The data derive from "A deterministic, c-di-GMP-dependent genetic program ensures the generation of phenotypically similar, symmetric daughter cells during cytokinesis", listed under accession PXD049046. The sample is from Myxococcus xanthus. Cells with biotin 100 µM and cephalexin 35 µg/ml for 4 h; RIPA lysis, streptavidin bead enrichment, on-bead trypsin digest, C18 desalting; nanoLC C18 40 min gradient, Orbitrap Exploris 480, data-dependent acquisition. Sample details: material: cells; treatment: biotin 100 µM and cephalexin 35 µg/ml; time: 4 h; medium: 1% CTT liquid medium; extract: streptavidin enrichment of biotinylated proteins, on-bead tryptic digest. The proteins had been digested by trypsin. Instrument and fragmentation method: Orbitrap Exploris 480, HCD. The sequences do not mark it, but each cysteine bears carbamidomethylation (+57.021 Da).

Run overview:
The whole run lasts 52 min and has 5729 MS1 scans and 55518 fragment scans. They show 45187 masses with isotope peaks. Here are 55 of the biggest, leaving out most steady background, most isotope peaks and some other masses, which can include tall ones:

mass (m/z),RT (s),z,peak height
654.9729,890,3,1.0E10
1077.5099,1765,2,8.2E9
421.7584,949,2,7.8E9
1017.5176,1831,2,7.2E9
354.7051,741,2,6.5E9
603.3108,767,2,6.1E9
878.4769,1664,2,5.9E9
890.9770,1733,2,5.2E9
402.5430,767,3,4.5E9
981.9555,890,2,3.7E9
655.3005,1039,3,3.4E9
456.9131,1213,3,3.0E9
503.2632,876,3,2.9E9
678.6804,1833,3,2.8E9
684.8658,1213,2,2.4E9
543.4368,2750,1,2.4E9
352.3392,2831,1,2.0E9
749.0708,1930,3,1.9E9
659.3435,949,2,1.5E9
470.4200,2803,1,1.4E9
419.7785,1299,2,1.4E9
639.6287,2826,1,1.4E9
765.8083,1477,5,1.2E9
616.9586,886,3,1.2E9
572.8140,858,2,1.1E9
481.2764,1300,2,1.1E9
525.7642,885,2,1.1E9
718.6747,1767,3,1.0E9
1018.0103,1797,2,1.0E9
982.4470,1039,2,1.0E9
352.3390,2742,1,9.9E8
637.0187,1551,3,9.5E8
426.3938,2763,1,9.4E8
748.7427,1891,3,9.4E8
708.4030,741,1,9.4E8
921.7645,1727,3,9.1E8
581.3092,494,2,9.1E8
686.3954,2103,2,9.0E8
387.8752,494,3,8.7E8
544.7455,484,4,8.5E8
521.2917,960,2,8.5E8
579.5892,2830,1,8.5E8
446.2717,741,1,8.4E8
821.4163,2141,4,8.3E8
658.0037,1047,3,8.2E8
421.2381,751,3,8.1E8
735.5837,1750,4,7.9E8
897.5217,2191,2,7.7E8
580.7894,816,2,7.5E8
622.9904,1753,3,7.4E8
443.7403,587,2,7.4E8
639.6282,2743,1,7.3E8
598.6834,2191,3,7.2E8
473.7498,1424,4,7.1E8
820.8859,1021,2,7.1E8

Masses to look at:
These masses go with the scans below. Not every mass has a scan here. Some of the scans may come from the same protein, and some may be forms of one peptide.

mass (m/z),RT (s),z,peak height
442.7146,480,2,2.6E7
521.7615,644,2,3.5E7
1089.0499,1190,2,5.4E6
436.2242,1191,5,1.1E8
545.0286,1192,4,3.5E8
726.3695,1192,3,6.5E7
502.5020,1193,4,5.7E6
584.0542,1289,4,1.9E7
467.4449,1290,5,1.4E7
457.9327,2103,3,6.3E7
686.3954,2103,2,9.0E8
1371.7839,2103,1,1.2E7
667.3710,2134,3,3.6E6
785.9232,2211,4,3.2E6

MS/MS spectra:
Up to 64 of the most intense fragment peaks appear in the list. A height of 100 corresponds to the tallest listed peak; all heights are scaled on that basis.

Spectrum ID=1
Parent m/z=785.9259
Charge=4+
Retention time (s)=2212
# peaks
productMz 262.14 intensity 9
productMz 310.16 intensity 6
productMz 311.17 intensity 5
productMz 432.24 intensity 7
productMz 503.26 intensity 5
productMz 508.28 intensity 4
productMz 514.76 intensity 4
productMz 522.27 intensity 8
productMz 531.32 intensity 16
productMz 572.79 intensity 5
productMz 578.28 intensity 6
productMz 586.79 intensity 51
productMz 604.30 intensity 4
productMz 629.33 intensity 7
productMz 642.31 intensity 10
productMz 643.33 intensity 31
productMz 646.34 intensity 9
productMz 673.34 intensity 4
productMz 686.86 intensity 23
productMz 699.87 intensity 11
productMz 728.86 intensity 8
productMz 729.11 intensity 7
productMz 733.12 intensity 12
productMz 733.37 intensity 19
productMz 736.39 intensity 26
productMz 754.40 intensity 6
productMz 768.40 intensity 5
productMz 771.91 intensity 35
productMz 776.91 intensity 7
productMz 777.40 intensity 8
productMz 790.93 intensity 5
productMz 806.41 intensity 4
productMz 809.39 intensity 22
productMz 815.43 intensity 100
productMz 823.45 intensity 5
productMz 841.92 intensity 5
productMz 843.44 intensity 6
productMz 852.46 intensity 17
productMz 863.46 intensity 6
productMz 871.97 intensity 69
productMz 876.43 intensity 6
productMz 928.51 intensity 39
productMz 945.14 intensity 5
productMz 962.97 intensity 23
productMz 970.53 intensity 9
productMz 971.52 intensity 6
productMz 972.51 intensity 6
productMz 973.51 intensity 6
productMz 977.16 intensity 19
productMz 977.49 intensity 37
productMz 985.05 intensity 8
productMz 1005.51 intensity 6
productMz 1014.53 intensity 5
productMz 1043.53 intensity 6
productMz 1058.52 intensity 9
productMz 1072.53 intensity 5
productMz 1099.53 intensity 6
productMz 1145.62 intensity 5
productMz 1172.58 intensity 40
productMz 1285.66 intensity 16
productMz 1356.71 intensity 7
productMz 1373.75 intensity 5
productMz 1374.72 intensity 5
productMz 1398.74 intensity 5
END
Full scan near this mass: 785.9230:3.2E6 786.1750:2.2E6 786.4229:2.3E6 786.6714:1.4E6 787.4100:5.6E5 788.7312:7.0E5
Fragment matches: 262.14 [y(2) +DK], 432.24 [y(4) +GL], 531.32 [y(5) +V], 646.34 [y(6) +D], 876.43 [y(8) +TE], 686.86 [y(13)++], 736.39 [y(14)++ +V], 771.91 [y(15)++ +A], 815.43 [y(16)++ +S], 871.97 [y(17)++ +L], 928.51 [y(18)++ +L], 985.05 [y(19)++ +I], 1014.53 [y(29)+++], 629.33 [b(6)], 843.44 [b(8) +TL], 972.51 [b(9) +E], 1043.53 [b(10) +A], 522.27 [b(10)++], 1172.58 [b(11) +E], 586.79 [b(11)++], 1285.66 [b(12) +I], 643.33 [b(12)++], 1398.74 [b(13) +L], 699.87 [b(13)++], 806.41 [y(16)-H2O++], 863.46 [y(17)-NH3++], 578.28 [b(11)-NH3++], 790.93 [b(15)-H2O++], 1374.72 [b(27)-H2O++], 973.51 [b(9) M+1]
Peptide: VGNETKTLEAEILLSAVGRSPVTEDVGLDK
Estimated probability: 0.99
Protein: Dihydrolipoyl dehydrogenase (lpdA, Q1D4M9)

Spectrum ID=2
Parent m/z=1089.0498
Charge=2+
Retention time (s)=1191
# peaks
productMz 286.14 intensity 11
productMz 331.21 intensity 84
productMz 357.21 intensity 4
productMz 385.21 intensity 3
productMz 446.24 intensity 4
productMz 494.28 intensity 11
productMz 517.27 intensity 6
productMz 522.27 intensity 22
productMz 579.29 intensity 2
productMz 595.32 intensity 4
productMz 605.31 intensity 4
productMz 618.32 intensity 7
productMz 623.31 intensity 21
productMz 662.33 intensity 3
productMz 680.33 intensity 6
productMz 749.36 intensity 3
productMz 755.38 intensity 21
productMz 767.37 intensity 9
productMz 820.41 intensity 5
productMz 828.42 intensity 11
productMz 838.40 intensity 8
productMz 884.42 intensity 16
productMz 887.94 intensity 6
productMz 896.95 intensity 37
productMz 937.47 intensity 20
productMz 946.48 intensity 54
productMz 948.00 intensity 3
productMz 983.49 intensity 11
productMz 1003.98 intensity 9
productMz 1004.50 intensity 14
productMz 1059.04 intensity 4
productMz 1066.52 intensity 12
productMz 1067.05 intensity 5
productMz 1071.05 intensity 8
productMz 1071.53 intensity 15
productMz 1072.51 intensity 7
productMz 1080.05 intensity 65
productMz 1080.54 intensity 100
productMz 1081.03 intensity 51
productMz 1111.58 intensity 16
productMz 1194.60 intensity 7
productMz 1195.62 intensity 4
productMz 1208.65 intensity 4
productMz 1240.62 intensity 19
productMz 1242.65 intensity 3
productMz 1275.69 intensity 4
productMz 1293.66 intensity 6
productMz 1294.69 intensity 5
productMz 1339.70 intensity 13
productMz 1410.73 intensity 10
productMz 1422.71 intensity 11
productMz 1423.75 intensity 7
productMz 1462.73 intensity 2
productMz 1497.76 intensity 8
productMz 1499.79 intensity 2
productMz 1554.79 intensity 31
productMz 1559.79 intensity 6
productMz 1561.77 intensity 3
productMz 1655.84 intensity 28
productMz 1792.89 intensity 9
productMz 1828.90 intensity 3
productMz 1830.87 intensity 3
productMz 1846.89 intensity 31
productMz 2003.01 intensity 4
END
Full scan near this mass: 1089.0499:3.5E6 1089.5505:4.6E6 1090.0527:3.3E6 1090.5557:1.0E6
Fragment matches: 331.21 [y(3) +GVR], 446.24 [y(4) +D], 517.27 [y(5) +A], 618.32 [y(6) +T], 755.38 [y(7) +H], 884.42 [y(8) +E], 983.49 [y(9) +V], 1111.58 [y(10) +K], 1240.62 [y(11) +E], 1339.70 [y(12) +V], 1410.73 [y(13) +A], 1497.76 [y(14) +S], 1554.79 [y(15) +G], 1655.84 [y(16) +T], 828.42 [y(16)++], 1792.89 [y(17) +H], 896.95 [y(17)++], 946.48 [y(18)++ +V], 1003.98 [y(19)++ +D], 286.14 [b(3) +GID], 385.21 [b(4) +V], 522.27 [b(5) +H], 623.31 [b(6) +T], 680.33 [b(7) +G], 767.37 [b(8) +S], 838.40 [b(9) +A], 937.47 [b(10) +V], 1066.52 [b(11) +E], 1194.60 [b(12) +K], 1293.66 [b(13) +V], 1422.71 [b(14) +E], 1559.79 [b(15) +H], 1846.89 [b(18) +TAD], 887.94 [y(17)-H2O++], 605.31 [b(6)-H2O], 662.33 [b(7)-H2O], 749.36 [b(8)-H2O], 820.41 [b(9)-H2O], 1828.90 [b(18)-H2O], 357.21 [a(4)], 595.32 [a(6)], 1080.05 [p-H2O++], 1080.54 [p-NH3++]
Peptide: GIDVHTGSAVEKVEHTADGVR
Estimated probability: 0.99
Protein: Dihydrolipoyl dehydrogenase (lpdA, Q1D4M9)

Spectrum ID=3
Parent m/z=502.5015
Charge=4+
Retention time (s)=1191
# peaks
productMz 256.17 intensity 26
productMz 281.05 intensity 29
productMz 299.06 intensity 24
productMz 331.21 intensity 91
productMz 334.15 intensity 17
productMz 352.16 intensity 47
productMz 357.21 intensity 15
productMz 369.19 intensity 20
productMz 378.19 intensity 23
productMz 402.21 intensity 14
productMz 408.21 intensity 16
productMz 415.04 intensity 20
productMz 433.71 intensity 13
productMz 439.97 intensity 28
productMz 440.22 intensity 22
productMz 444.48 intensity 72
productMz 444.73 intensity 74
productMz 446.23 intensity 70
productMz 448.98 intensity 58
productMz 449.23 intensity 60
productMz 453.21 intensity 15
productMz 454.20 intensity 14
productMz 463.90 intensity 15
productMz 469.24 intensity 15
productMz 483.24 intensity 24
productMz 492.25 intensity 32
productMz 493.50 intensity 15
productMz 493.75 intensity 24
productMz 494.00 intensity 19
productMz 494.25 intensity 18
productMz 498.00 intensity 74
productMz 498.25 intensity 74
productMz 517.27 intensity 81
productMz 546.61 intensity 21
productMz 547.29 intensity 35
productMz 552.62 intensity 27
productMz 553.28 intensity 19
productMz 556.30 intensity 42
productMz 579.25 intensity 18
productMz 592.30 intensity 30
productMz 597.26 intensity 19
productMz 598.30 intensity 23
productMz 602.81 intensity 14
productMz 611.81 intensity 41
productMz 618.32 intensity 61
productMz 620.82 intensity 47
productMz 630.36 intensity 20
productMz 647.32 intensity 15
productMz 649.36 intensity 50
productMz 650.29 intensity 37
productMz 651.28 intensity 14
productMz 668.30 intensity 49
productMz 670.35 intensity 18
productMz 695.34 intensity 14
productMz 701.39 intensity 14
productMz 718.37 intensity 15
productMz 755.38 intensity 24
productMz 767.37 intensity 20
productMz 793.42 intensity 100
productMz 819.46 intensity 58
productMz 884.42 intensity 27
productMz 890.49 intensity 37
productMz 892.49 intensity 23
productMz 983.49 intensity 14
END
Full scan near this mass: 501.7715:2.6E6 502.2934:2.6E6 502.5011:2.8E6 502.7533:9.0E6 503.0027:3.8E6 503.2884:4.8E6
Against scan 2, this peptide measures about 170.11 Da lighter. Recurring here: that scan's y(3), y(4), y(5), y(6), y(7), y(8) and y(9). Moved by the same mass: that scan's b(5) to 352.16 (b(3) here), b(6) to 453.21 (b(4) here), b(8) to 597.26 (b(6) here), b(9) to 668.30 (b(7) here), b(10) to 767.37 (b(8) here).
Fragment matches: 331.21 [y(3) +GVR], 446.23 [y(4) +D], 517.27 [y(5) +A], 618.32 [y(6) +T], 755.38 [y(7) +H], 378.19 [y(7)++], 884.42 [y(8) +E], 983.49 [y(9) +V], 492.25 [y(9)++], 556.30 [y(10)++ +K], 620.82 [y(11)++ +E], 670.35 [y(12)++ +V], 552.62 [y(16)+++], 598.30 [y(17)+++ +H], 448.98 [y(17)++++], 352.16 [b(3) +DVH], 453.21 [b(4) +T], 597.26 [b(6) +GS], 668.30 [b(7) +A], 767.37 [b(8) +V], 695.34 [b(13)++], 463.90 [b(13)+++], 369.19 [y(7)-H2O++], 433.71 [y(8)-H2O++], 483.24 [y(9)-H2O++], 547.29 [y(10)-H2O++], 611.81 [y(11)-H2O++], 334.15 [b(3)-H2O], 579.25 [b(6)-H2O], 650.29 [b(7)-H2O], 498.00 [p-H2O++++], 498.25 [p-NH3++++], 357.21 [int VEK], 449.23 [y(17)++++ M+1]
Peptide: DVHTGSAVEKVEHTADGVR
Estimated probability: 0.99
Protein: Dihydrolipoyl dehydrogenase (lpdA, Q1D4M9)

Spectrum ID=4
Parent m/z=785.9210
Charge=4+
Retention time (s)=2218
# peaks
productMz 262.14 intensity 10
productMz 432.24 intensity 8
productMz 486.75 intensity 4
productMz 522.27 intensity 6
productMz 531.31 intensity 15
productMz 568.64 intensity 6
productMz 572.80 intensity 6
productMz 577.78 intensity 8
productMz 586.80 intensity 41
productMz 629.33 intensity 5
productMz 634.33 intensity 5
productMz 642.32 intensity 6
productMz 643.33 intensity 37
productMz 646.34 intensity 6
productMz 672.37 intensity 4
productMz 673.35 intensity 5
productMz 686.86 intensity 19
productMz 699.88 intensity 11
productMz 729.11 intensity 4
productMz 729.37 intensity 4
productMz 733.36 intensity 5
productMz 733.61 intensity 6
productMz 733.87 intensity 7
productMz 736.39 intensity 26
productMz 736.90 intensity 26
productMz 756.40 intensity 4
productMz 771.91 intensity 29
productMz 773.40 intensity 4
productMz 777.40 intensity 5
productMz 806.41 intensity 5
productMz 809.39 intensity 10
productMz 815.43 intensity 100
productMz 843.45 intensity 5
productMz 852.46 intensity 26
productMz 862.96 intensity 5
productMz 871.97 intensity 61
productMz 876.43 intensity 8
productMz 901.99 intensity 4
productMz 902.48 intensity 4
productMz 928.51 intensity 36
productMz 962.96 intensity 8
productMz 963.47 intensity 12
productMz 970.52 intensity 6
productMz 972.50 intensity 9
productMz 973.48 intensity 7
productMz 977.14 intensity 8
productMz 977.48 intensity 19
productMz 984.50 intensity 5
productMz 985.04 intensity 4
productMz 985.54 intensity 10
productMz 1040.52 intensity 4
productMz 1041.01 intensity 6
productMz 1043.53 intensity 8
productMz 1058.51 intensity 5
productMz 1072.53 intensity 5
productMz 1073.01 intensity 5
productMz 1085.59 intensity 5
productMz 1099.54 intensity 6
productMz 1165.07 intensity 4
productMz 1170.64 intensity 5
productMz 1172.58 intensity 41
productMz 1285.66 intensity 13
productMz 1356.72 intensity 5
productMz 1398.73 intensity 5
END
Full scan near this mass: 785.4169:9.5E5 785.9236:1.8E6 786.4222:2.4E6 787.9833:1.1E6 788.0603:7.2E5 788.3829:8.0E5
Same precursor as scan 1 and at about the same time. Recurring here: that scan's y(8), y(13)++, y(14)++, y(15)++, y(16)++, y(17)++, y(18)++ and y(19)++.
Fragment matches: 262.14 [y(2) +DK], 432.24 [y(4) +GL], 531.31 [y(5) +V], 646.34 [y(6) +D], 876.43 [y(8) +TE], 1072.53 [y(10) +PV], 686.86 [y(13)++ +GRS], 736.39 [y(14)++ +V], 771.91 [y(15)++ +A], 815.43 [y(16)++ +S], 871.97 [y(17)++ +L], 928.51 [y(18)++ +L], 985.04 [y(19)++ +I], 629.33 [b(6)], 843.45 [b(8) +TL], 972.50 [b(9) +E], 486.75 [b(9)++], 1043.53 [b(10) +A], 522.27 [b(10)++], 1172.58 [b(11) +E], 586.80 [b(11)++], 1285.66 [b(12) +I], 643.33 [b(12)++], 1398.73 [b(13) +L], 699.88 [b(13)++], 806.41 [y(16)-H2O++], 862.96 [y(17)-H2O++], 577.78 [b(11)-H2O++], 634.33 [b(12)-H2O++], 736.90 [y(14)++ M+1]
Peptide: VGNETKTLEAEILLSAVGRSPVTEDVGLDK
Estimated probability: 0.99
Protein: Dihydrolipoyl dehydrogenase (lpdA, Q1D4M9)

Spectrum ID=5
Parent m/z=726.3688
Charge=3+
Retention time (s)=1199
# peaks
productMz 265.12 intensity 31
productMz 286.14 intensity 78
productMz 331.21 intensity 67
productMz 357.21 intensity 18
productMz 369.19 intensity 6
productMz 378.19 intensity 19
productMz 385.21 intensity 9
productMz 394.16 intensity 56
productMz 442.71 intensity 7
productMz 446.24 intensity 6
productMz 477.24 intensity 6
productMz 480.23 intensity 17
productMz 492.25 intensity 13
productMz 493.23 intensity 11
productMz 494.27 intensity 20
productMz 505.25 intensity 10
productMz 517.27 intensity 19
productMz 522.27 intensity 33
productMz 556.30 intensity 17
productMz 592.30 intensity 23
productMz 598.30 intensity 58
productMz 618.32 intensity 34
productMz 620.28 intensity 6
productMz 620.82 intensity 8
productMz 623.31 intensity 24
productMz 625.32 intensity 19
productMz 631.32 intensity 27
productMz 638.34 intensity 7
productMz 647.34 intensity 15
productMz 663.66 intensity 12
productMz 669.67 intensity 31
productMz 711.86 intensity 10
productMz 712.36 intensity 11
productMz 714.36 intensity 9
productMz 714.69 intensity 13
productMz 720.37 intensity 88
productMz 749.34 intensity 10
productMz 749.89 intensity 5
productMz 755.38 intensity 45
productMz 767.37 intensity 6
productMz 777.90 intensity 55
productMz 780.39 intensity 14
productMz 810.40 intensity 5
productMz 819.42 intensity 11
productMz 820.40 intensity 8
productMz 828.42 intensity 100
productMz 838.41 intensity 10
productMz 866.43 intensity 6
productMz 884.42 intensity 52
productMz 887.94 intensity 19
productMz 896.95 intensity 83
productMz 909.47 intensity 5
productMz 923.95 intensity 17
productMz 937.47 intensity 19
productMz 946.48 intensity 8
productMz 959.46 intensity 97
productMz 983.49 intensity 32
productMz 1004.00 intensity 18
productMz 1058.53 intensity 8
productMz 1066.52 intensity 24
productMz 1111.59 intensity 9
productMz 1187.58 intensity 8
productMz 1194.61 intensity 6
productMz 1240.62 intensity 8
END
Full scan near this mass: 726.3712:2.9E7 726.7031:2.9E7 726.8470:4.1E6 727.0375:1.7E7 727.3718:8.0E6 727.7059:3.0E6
The same neutral mass as scan 2, in a different charge state and at about the same time. Shared peaks include scan 2's y(8), y(9), y(10), y(11), y(16)++, y(17)++, y(18)++ and y(19)++.
Fragment matches: 331.21 [y(3) +GVR], 446.24 [y(4) +D], 517.27 [y(5) +A], 618.32 [y(6) +T], 755.38 [y(7) +H], 378.19 [y(7)++], 884.42 [y(8) +E], 442.71 [y(8)++], 983.49 [y(9) +V], 492.25 [y(9)++], 1111.59 [y(10) +K], 556.30 [y(10)++], 1240.62 [y(11) +E], 620.82 [y(11)++], 777.90 [y(15)++], 828.42 [y(16)++ +T], 896.95 [y(17)++ +H], 946.48 [y(18)++ +V], 631.32 [y(18)+++], 1004.00 [y(19)++ +D], 669.67 [y(19)+++], 286.14 [b(3) +GID], 385.21 [b(4) +V], 522.27 [b(5) +H], 623.31 [b(6) +T], 767.37 [b(8) +GS], 838.41 [b(9) +A], 937.47 [b(10) +V], 1066.52 [b(11) +E], 1194.61 [b(12) +K], 647.34 [b(13)++ +V], 711.86 [b(14)++ +E], 780.39 [b(15)++ +H], 923.95 [b(18)++ +TAD], 369.19 [y(7)-H2O++], 819.42 [y(16)-H2O++], 887.94 [y(17)-H2O++], 820.40 [b(9)-H2O], 638.34 [b(13)-H2O++], 357.21 [a(4)], 494.27 [a(5)], 909.47 [a(10)], 720.37 [p-H2O+++], 712.36 [b(14)++ M+1]
Peptide: GIDVHTGSAVEKVEHTADGVR
Estimated probability: 0.99
Protein: Dihydrolipoyl dehydrogenase (lpdA, Q1D4M9)

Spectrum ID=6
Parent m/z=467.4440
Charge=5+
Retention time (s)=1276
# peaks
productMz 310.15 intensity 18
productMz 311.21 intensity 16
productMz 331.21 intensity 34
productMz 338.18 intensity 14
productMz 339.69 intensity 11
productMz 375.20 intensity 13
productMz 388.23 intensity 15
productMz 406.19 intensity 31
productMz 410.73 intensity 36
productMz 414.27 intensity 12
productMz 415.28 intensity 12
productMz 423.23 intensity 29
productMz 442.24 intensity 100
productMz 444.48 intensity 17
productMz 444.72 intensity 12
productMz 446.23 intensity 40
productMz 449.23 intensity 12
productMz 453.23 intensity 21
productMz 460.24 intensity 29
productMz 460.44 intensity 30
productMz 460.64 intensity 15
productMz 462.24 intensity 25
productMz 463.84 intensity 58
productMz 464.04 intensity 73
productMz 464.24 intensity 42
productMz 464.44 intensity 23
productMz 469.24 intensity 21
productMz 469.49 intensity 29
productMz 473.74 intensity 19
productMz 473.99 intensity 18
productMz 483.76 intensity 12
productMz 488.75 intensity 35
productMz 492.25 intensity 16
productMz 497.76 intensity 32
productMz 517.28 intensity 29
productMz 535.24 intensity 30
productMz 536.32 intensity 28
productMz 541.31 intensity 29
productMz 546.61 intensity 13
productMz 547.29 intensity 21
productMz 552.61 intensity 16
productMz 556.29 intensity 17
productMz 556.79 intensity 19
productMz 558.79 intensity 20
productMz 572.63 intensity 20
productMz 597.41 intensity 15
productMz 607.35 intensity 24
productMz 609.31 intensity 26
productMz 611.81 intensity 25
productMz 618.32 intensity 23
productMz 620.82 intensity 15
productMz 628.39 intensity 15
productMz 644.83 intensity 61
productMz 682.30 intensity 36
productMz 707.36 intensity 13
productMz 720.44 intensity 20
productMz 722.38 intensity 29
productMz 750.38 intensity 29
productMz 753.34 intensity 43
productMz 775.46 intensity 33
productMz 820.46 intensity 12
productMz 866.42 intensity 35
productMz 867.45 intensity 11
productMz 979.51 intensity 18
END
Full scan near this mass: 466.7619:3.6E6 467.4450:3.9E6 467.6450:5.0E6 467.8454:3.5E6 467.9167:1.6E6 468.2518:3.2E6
Relative to scan 2, this peptide measures about 156.10 Da heavier. The peaks in common include that scan's y(3), y(4) and y(6). Shifted by that mass: that scan's b(3) to 442.24 (b(4) here), b(4) to 541.31 (b(5) here).
Fragment matches: 331.21 [y(3) +GVR], 446.23 [y(4) +D], 618.32 [y(6) +TA], 492.25 [y(9)++ +VEH], 556.29 [y(10)++ +K], 620.82 [y(11)++ +E], 552.61 [y(16)+++], 707.36 [y(20)+++], 442.24 [b(4)], 541.31 [b(5) +V], 339.69 [b(6)++ +H], 462.24 [b(9)++ +TGS], 497.76 [b(10)++ +A], 547.29 [b(11)++ +V], 611.81 [b(12)++ +E], 572.63 [b(16)+++], 453.23 [b(9)-H2O++], 488.75 [b(10)-H2O++], 463.84 [p-H2O^5], 464.04 [p-NH3^5], 310.15 [int HTA], 338.18 [int VHT], 464.24 [p-NH3^5 M+1], 464.44 [p-NH3^5 M+2]
Peptide: RGIDVHTGSAVEKVEHTADGVR
Estimated probability: 0.99
Protein: Dihydrolipoyl dehydrogenase (lpdA, Q1D4M9)
Further peaks fit a co-eluting peptide: IATHILAFEGDSK (3+, m/z 467.92): 406.19 [y(4)], 423.23 [b(4)], 535.24 [y(5)], 536.32 [b(5)], 682.30 [y(6)], 720.44 [b(7)], 753.34 [y(7)], 866.42 [y(8)], 979.51 [y(9)]

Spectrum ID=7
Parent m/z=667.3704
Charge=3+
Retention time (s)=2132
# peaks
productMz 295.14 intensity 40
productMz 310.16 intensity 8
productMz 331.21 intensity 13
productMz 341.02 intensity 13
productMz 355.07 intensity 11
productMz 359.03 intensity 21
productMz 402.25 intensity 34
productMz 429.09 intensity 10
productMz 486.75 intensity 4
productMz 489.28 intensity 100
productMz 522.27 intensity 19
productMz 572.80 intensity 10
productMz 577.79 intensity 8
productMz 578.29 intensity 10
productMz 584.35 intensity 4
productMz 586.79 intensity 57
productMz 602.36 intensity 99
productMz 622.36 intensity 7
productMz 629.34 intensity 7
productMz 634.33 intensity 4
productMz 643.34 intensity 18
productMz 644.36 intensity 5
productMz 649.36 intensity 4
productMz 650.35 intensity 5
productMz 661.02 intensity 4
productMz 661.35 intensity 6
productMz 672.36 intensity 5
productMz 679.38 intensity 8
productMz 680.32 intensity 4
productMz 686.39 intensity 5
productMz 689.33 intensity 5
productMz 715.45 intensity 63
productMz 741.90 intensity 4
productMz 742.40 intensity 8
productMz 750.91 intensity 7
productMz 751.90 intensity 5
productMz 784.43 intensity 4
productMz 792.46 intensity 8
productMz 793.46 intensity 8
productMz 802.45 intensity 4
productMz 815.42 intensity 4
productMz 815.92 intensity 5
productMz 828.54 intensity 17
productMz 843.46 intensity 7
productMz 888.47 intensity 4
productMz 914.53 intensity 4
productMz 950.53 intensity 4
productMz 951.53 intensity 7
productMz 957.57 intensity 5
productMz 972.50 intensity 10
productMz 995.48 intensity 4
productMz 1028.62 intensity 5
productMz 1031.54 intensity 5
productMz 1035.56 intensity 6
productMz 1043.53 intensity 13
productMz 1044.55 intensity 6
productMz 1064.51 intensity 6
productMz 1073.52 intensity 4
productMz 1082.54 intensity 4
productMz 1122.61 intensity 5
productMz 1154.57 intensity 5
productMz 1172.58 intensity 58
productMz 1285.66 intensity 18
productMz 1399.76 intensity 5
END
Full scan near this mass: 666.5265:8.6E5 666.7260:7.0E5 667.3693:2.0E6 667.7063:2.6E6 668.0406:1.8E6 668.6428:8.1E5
Compared with scan 4, this peptide measures about 1140.57 Da lighter. Recurring here: scan 4's b(9), b(9)++, b(10), b(10)++, b(11), b(11)++, b(12) and b(12)++.
Fragment matches: 331.21 [y(3) +VGR], 402.25 [y(4) +A], 489.28 [y(5) +S], 602.36 [y(6) +L], 715.45 [y(7) +L], 828.54 [y(8) +I], 957.57 [y(9) +E], 1028.62 [y(10) +A], 686.39 [y(13)++ +TLE], 843.46 [b(8)], 972.50 [b(9) +E], 486.75 [b(9)++], 1043.53 [b(10) +A], 522.27 [b(10)++], 1172.58 [b(11) +E], 586.79 [b(11)++], 1285.66 [b(12) +I], 643.34 [b(12)++], 584.35 [y(6)-H2O], 792.46 [y(15)-NH3++], 1154.57 [b(11)-H2O], 577.79 [b(11)-H2O++], 578.29 [b(11)-NH3++], 634.33 [b(12)-H2O++]
Peptide: VGNETKTLEAEILLSAVGR
Estimated probability: 0.99
Protein: Dihydrolipoyl dehydrogenase (lpdA, Q1D4M9)

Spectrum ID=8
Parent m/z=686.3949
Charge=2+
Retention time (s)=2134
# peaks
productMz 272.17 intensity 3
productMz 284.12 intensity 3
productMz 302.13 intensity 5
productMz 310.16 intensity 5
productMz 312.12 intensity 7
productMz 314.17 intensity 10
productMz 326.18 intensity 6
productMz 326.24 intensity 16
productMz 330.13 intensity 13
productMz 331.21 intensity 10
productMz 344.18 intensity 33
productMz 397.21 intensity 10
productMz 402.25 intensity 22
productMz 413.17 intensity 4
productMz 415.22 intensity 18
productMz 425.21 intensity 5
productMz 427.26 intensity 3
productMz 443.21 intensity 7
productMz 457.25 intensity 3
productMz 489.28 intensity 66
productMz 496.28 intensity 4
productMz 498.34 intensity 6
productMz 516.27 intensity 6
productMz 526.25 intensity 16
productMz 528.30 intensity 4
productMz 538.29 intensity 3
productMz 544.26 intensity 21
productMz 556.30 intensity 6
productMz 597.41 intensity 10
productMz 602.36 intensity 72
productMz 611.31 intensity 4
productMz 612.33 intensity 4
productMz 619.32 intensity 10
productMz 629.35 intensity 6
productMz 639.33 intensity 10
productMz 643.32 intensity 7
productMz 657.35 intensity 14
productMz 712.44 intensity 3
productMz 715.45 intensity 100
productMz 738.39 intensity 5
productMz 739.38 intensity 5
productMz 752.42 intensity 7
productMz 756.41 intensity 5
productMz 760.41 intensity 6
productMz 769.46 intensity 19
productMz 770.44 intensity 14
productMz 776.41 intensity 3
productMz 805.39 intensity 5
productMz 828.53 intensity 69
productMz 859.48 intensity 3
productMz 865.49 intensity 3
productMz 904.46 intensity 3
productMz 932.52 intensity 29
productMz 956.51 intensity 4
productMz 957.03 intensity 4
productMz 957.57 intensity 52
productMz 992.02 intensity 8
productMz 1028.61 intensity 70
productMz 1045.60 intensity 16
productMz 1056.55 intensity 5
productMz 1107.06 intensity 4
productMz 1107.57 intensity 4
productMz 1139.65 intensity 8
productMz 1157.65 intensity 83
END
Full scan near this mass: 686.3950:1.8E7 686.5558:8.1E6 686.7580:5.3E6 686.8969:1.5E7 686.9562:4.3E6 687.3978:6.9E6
Against scan 7, this peptide measures about 628.31 Da lighter. The peaks in common include that scan's y(3), y(4), y(5), y(6), y(7), y(8), y(9) and y(10). Moved by the same mass: that scan's b(9) to 344.18 (b(3) here), b(10) to 415.22 (b(4) here), b(11) to 544.26 (b(5) here), b(12) to 657.35 (b(6) here).
Fragment matches: 331.21 [y(3) +VGR], 402.25 [y(4) +A], 489.28 [y(5) +S], 602.36 [y(6) +L], 715.45 [y(7) +L], 828.53 [y(8) +I], 957.57 [y(9) +E], 1028.61 [y(10) +A], 1157.65 [y(11) +E], 344.18 [b(3) +TLE], 415.22 [b(4) +A], 544.26 [b(5) +E], 657.35 [b(6) +I], 1139.65 [y(11)-H2O], 397.21 [b(4)-H2O], 526.25 [b(5)-H2O], 639.33 [b(6)-H2O], 752.42 [b(7)-H2O], 516.27 [a(5)], 312.12 [int EAE-H2O], 314.17 [int LEA], 330.13 [int EAE], 427.26 [int AEIL], 443.21 [int LEAE]
Peptide: TLEAEILLSAVGR
Estimated probability: 0.99
Protein: Dihydrolipoyl dehydrogenase (lpdA, Q1D4M9)
Further peaks fit a co-eluting peptide: VLILYGDVPLLR (2+, m/z 685.92): 326.24 [b(3)], 498.34 [y(4)], 597.41 [y(5)], 712.44 [y(6)], 769.46 [y(7)], 932.52 [y(8)], 1045.60 [y(9)]

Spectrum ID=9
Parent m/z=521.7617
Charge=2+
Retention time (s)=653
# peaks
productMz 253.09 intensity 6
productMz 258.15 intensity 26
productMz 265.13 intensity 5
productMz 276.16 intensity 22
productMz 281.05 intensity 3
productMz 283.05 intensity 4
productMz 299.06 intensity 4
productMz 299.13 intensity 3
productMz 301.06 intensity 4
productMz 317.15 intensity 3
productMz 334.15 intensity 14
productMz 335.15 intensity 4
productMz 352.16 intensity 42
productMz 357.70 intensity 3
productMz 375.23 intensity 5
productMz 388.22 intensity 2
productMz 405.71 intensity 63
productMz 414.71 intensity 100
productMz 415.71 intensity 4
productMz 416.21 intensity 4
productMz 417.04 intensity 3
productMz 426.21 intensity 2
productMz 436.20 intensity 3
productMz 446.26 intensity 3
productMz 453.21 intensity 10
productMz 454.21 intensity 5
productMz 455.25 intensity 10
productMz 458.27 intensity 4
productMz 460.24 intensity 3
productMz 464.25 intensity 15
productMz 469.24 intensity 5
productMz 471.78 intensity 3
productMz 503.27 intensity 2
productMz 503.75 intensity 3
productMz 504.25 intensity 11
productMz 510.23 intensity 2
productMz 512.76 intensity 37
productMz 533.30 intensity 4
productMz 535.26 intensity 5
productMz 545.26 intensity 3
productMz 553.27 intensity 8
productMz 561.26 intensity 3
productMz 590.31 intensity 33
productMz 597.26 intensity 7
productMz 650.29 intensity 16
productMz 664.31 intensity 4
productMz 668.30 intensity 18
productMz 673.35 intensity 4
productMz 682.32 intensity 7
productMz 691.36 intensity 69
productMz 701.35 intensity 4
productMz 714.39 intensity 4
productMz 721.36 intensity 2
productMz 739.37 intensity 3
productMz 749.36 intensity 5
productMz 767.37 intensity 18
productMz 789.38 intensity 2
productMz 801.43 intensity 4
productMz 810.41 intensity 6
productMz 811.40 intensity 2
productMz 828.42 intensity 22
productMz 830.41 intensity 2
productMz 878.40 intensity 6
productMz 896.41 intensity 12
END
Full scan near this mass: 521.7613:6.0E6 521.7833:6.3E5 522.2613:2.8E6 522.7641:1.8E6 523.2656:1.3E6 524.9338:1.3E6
Relative to scan 3, this peptide measures about 964.47 Da lighter. The peaks in common include that scan's b(3), b(4), b(6), b(7) and b(8).
Fragment matches: 276.16 [y(2) +EK], 375.23 [y(3) +V], 446.26 [y(4) +A], 533.30 [y(5) +S], 590.31 [y(6) +G], 691.36 [y(7) +T], 828.42 [y(8) +H], 414.71 [y(8)++], 464.25 [y(9)++ +V], 352.16 [b(3) +DVH], 453.21 [b(4) +T], 510.23 [b(5) +G], 597.26 [b(6) +S], 299.13 [b(6)++], 668.30 [b(7) +A], 767.37 [b(8) +V], 896.41 [b(9) +E], 258.15 [y(2)-H2O], 673.35 [y(7)-H2O], 810.41 [y(8)-H2O], 405.71 [y(8)-H2O++], 455.25 [y(9)-H2O++], 334.15 [b(3)-H2O], 650.29 [b(7)-H2O], 749.36 [b(8)-H2O], 878.40 [b(9)-H2O], 739.37 [a(8)], 512.76 [p-H2O++], 317.15 [int TGSA]
Peptide: DVHTGSAVEK
Estimated probability: 0.99
Protein: Dihydrolipoyl dehydrogenase (lpdA, Q1D4M9)

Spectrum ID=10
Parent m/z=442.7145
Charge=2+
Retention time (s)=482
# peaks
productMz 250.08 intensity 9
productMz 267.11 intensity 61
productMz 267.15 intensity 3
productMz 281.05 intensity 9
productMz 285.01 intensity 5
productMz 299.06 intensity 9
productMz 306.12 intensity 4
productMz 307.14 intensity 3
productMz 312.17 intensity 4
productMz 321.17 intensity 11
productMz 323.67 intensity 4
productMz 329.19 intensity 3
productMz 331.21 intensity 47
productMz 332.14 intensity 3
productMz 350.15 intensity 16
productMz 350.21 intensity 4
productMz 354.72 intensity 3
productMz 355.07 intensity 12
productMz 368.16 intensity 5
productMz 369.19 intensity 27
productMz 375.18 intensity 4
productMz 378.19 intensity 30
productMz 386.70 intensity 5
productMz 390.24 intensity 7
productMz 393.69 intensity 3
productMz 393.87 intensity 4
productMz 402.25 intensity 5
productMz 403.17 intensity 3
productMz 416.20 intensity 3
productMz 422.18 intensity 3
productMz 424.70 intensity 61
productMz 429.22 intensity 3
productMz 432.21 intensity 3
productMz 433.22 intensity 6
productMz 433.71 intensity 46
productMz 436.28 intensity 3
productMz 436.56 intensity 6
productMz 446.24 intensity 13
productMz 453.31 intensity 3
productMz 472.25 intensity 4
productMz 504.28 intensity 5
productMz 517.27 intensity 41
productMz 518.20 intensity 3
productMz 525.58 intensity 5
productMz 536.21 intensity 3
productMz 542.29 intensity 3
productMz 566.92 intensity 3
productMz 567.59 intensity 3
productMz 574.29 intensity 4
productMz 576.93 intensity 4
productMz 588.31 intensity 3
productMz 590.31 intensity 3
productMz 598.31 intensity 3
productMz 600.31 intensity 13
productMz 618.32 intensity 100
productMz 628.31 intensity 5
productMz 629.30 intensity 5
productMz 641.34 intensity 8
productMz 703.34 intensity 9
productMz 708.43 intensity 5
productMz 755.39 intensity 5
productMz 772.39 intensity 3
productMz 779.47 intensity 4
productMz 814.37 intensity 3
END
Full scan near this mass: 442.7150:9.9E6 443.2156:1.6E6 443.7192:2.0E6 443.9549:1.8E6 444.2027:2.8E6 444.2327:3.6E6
Compared with scan 3, the neutral mass is about 1122.56 Da lighter. Shared peaks include scan 3's y(3), y(4), y(5), y(6) and y(7)++.
Fragment matches: 331.21 [y(3) +GVR], 446.24 [y(4) +D], 517.27 [y(5) +A], 618.32 [y(6) +T], 378.19 [y(7)++ +H], 267.11 [b(2) +EH], 368.16 [b(3) +T], 600.31 [y(6)-H2O], 369.19 [y(7)-H2O++], 350.15 [b(3)-H2O], 536.21 [b(5)-H2O], 433.71 [p-H2O++]
Peptide: EHTADGVR
Estimated probability: 0.99
Protein: Dihydrolipoyl dehydrogenase (lpdA, Q1D4M9)

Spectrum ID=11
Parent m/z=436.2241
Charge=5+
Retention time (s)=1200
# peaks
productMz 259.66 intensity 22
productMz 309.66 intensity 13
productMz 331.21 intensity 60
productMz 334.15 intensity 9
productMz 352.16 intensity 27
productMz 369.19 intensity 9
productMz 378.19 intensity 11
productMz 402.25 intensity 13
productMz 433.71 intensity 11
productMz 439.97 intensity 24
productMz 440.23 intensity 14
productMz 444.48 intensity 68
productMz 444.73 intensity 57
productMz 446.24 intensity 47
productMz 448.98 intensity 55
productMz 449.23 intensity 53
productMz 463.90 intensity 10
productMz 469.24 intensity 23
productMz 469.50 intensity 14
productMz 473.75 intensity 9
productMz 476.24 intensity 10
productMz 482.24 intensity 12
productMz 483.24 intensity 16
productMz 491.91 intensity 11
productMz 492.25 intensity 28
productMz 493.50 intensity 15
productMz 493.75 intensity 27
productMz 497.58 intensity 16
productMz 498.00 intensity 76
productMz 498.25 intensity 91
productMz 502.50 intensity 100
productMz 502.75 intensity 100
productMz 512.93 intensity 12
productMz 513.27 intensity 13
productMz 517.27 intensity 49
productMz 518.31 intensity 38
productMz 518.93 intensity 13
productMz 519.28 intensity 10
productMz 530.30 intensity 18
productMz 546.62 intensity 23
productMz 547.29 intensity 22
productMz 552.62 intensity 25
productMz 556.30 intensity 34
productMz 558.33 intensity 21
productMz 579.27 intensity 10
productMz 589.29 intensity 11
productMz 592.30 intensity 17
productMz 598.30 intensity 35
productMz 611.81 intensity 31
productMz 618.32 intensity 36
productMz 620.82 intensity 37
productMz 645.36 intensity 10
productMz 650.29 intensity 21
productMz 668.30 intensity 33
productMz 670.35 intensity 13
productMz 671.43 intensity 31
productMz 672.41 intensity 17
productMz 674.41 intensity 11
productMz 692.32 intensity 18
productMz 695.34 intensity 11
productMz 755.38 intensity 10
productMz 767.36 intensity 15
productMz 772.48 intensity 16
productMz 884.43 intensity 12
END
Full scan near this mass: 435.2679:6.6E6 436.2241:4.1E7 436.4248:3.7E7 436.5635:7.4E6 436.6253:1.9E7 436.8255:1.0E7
The same neutral mass as scan 5, in a different charge state and at about the same time. Recurring here: scan 5's y(5), y(6), y(7), y(7)++, y(8), y(9)++, y(10)++ and y(11)++.
Fragment matches: 331.21 [y(3) +GVR], 446.24 [y(4) +D], 517.27 [y(5) +A], 618.32 [y(6) +T], 309.66 [y(6)++], 755.38 [y(7) +H], 378.19 [y(7)++], 884.43 [y(8) +E], 492.25 [y(9)++ +V], 556.30 [y(10)++ +K], 620.82 [y(11)++ +E], 670.35 [y(12)++ +V], 518.93 [y(15)+++ +GSA], 552.62 [y(16)+++ +T], 598.30 [y(17)+++ +H], 767.36 [b(8)], 469.24 [b(10)++ +AV], 369.19 [y(7)-H2O++], 433.71 [y(8)-H2O++], 483.24 [y(9)-H2O++], 547.29 [y(10)-H2O++], 611.81 [y(11)-H2O++], 589.29 [b(12)-NH3++], 352.16 [int DVH]
Peptide: GIDVHTGSAVEKVEHTADGVR
Estimated probability: 0.99
Protein: Dihydrolipoyl dehydrogenase (lpdA, Q1D4M9)

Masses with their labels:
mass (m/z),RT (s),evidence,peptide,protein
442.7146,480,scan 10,EHTADGVR,lpdA
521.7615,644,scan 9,DVHTGSAVEK,lpdA
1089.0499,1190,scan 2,GIDVHTGSAVEKVEHTADGVR,lpdA
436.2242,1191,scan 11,GIDVHTGSAVEKVEHTADGVR,lpdA
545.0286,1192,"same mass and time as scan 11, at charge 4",GIDVHTGSAVEKVEHTADGVR,lpdA
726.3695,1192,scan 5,GIDVHTGSAVEKVEHTADGVR,lpdA
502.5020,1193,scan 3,DVHTGSAVEKVEHTADGVR,lpdA
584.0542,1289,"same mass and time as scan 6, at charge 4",RGIDVHTGSAVEKVEHTADGVR,lpdA
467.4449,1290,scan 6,RGIDVHTGSAVEKVEHTADGVR,lpdA
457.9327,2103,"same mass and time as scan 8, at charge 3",TLEAEILLSAVGR,lpdA
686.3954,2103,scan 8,TLEAEILLSAVGR,lpdA
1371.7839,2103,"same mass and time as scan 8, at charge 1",TLEAEILLSAVGR,lpdA
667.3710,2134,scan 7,VGNETKTLEAEILLSAVGR,lpdA
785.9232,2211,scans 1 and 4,VGNETKTLEAEILLSAVGRSPVTEDVGLDK,lpdA

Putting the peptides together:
- Scans 1, 2, 3, 4, 5, 6, 7, 8, 9, 10 and 11: 8 peptides of Dihydrolipoyl dehydrogenase (lpdA, Q1D4M9). These scans cover residues 228-249 and 254-283 of its 465 residues.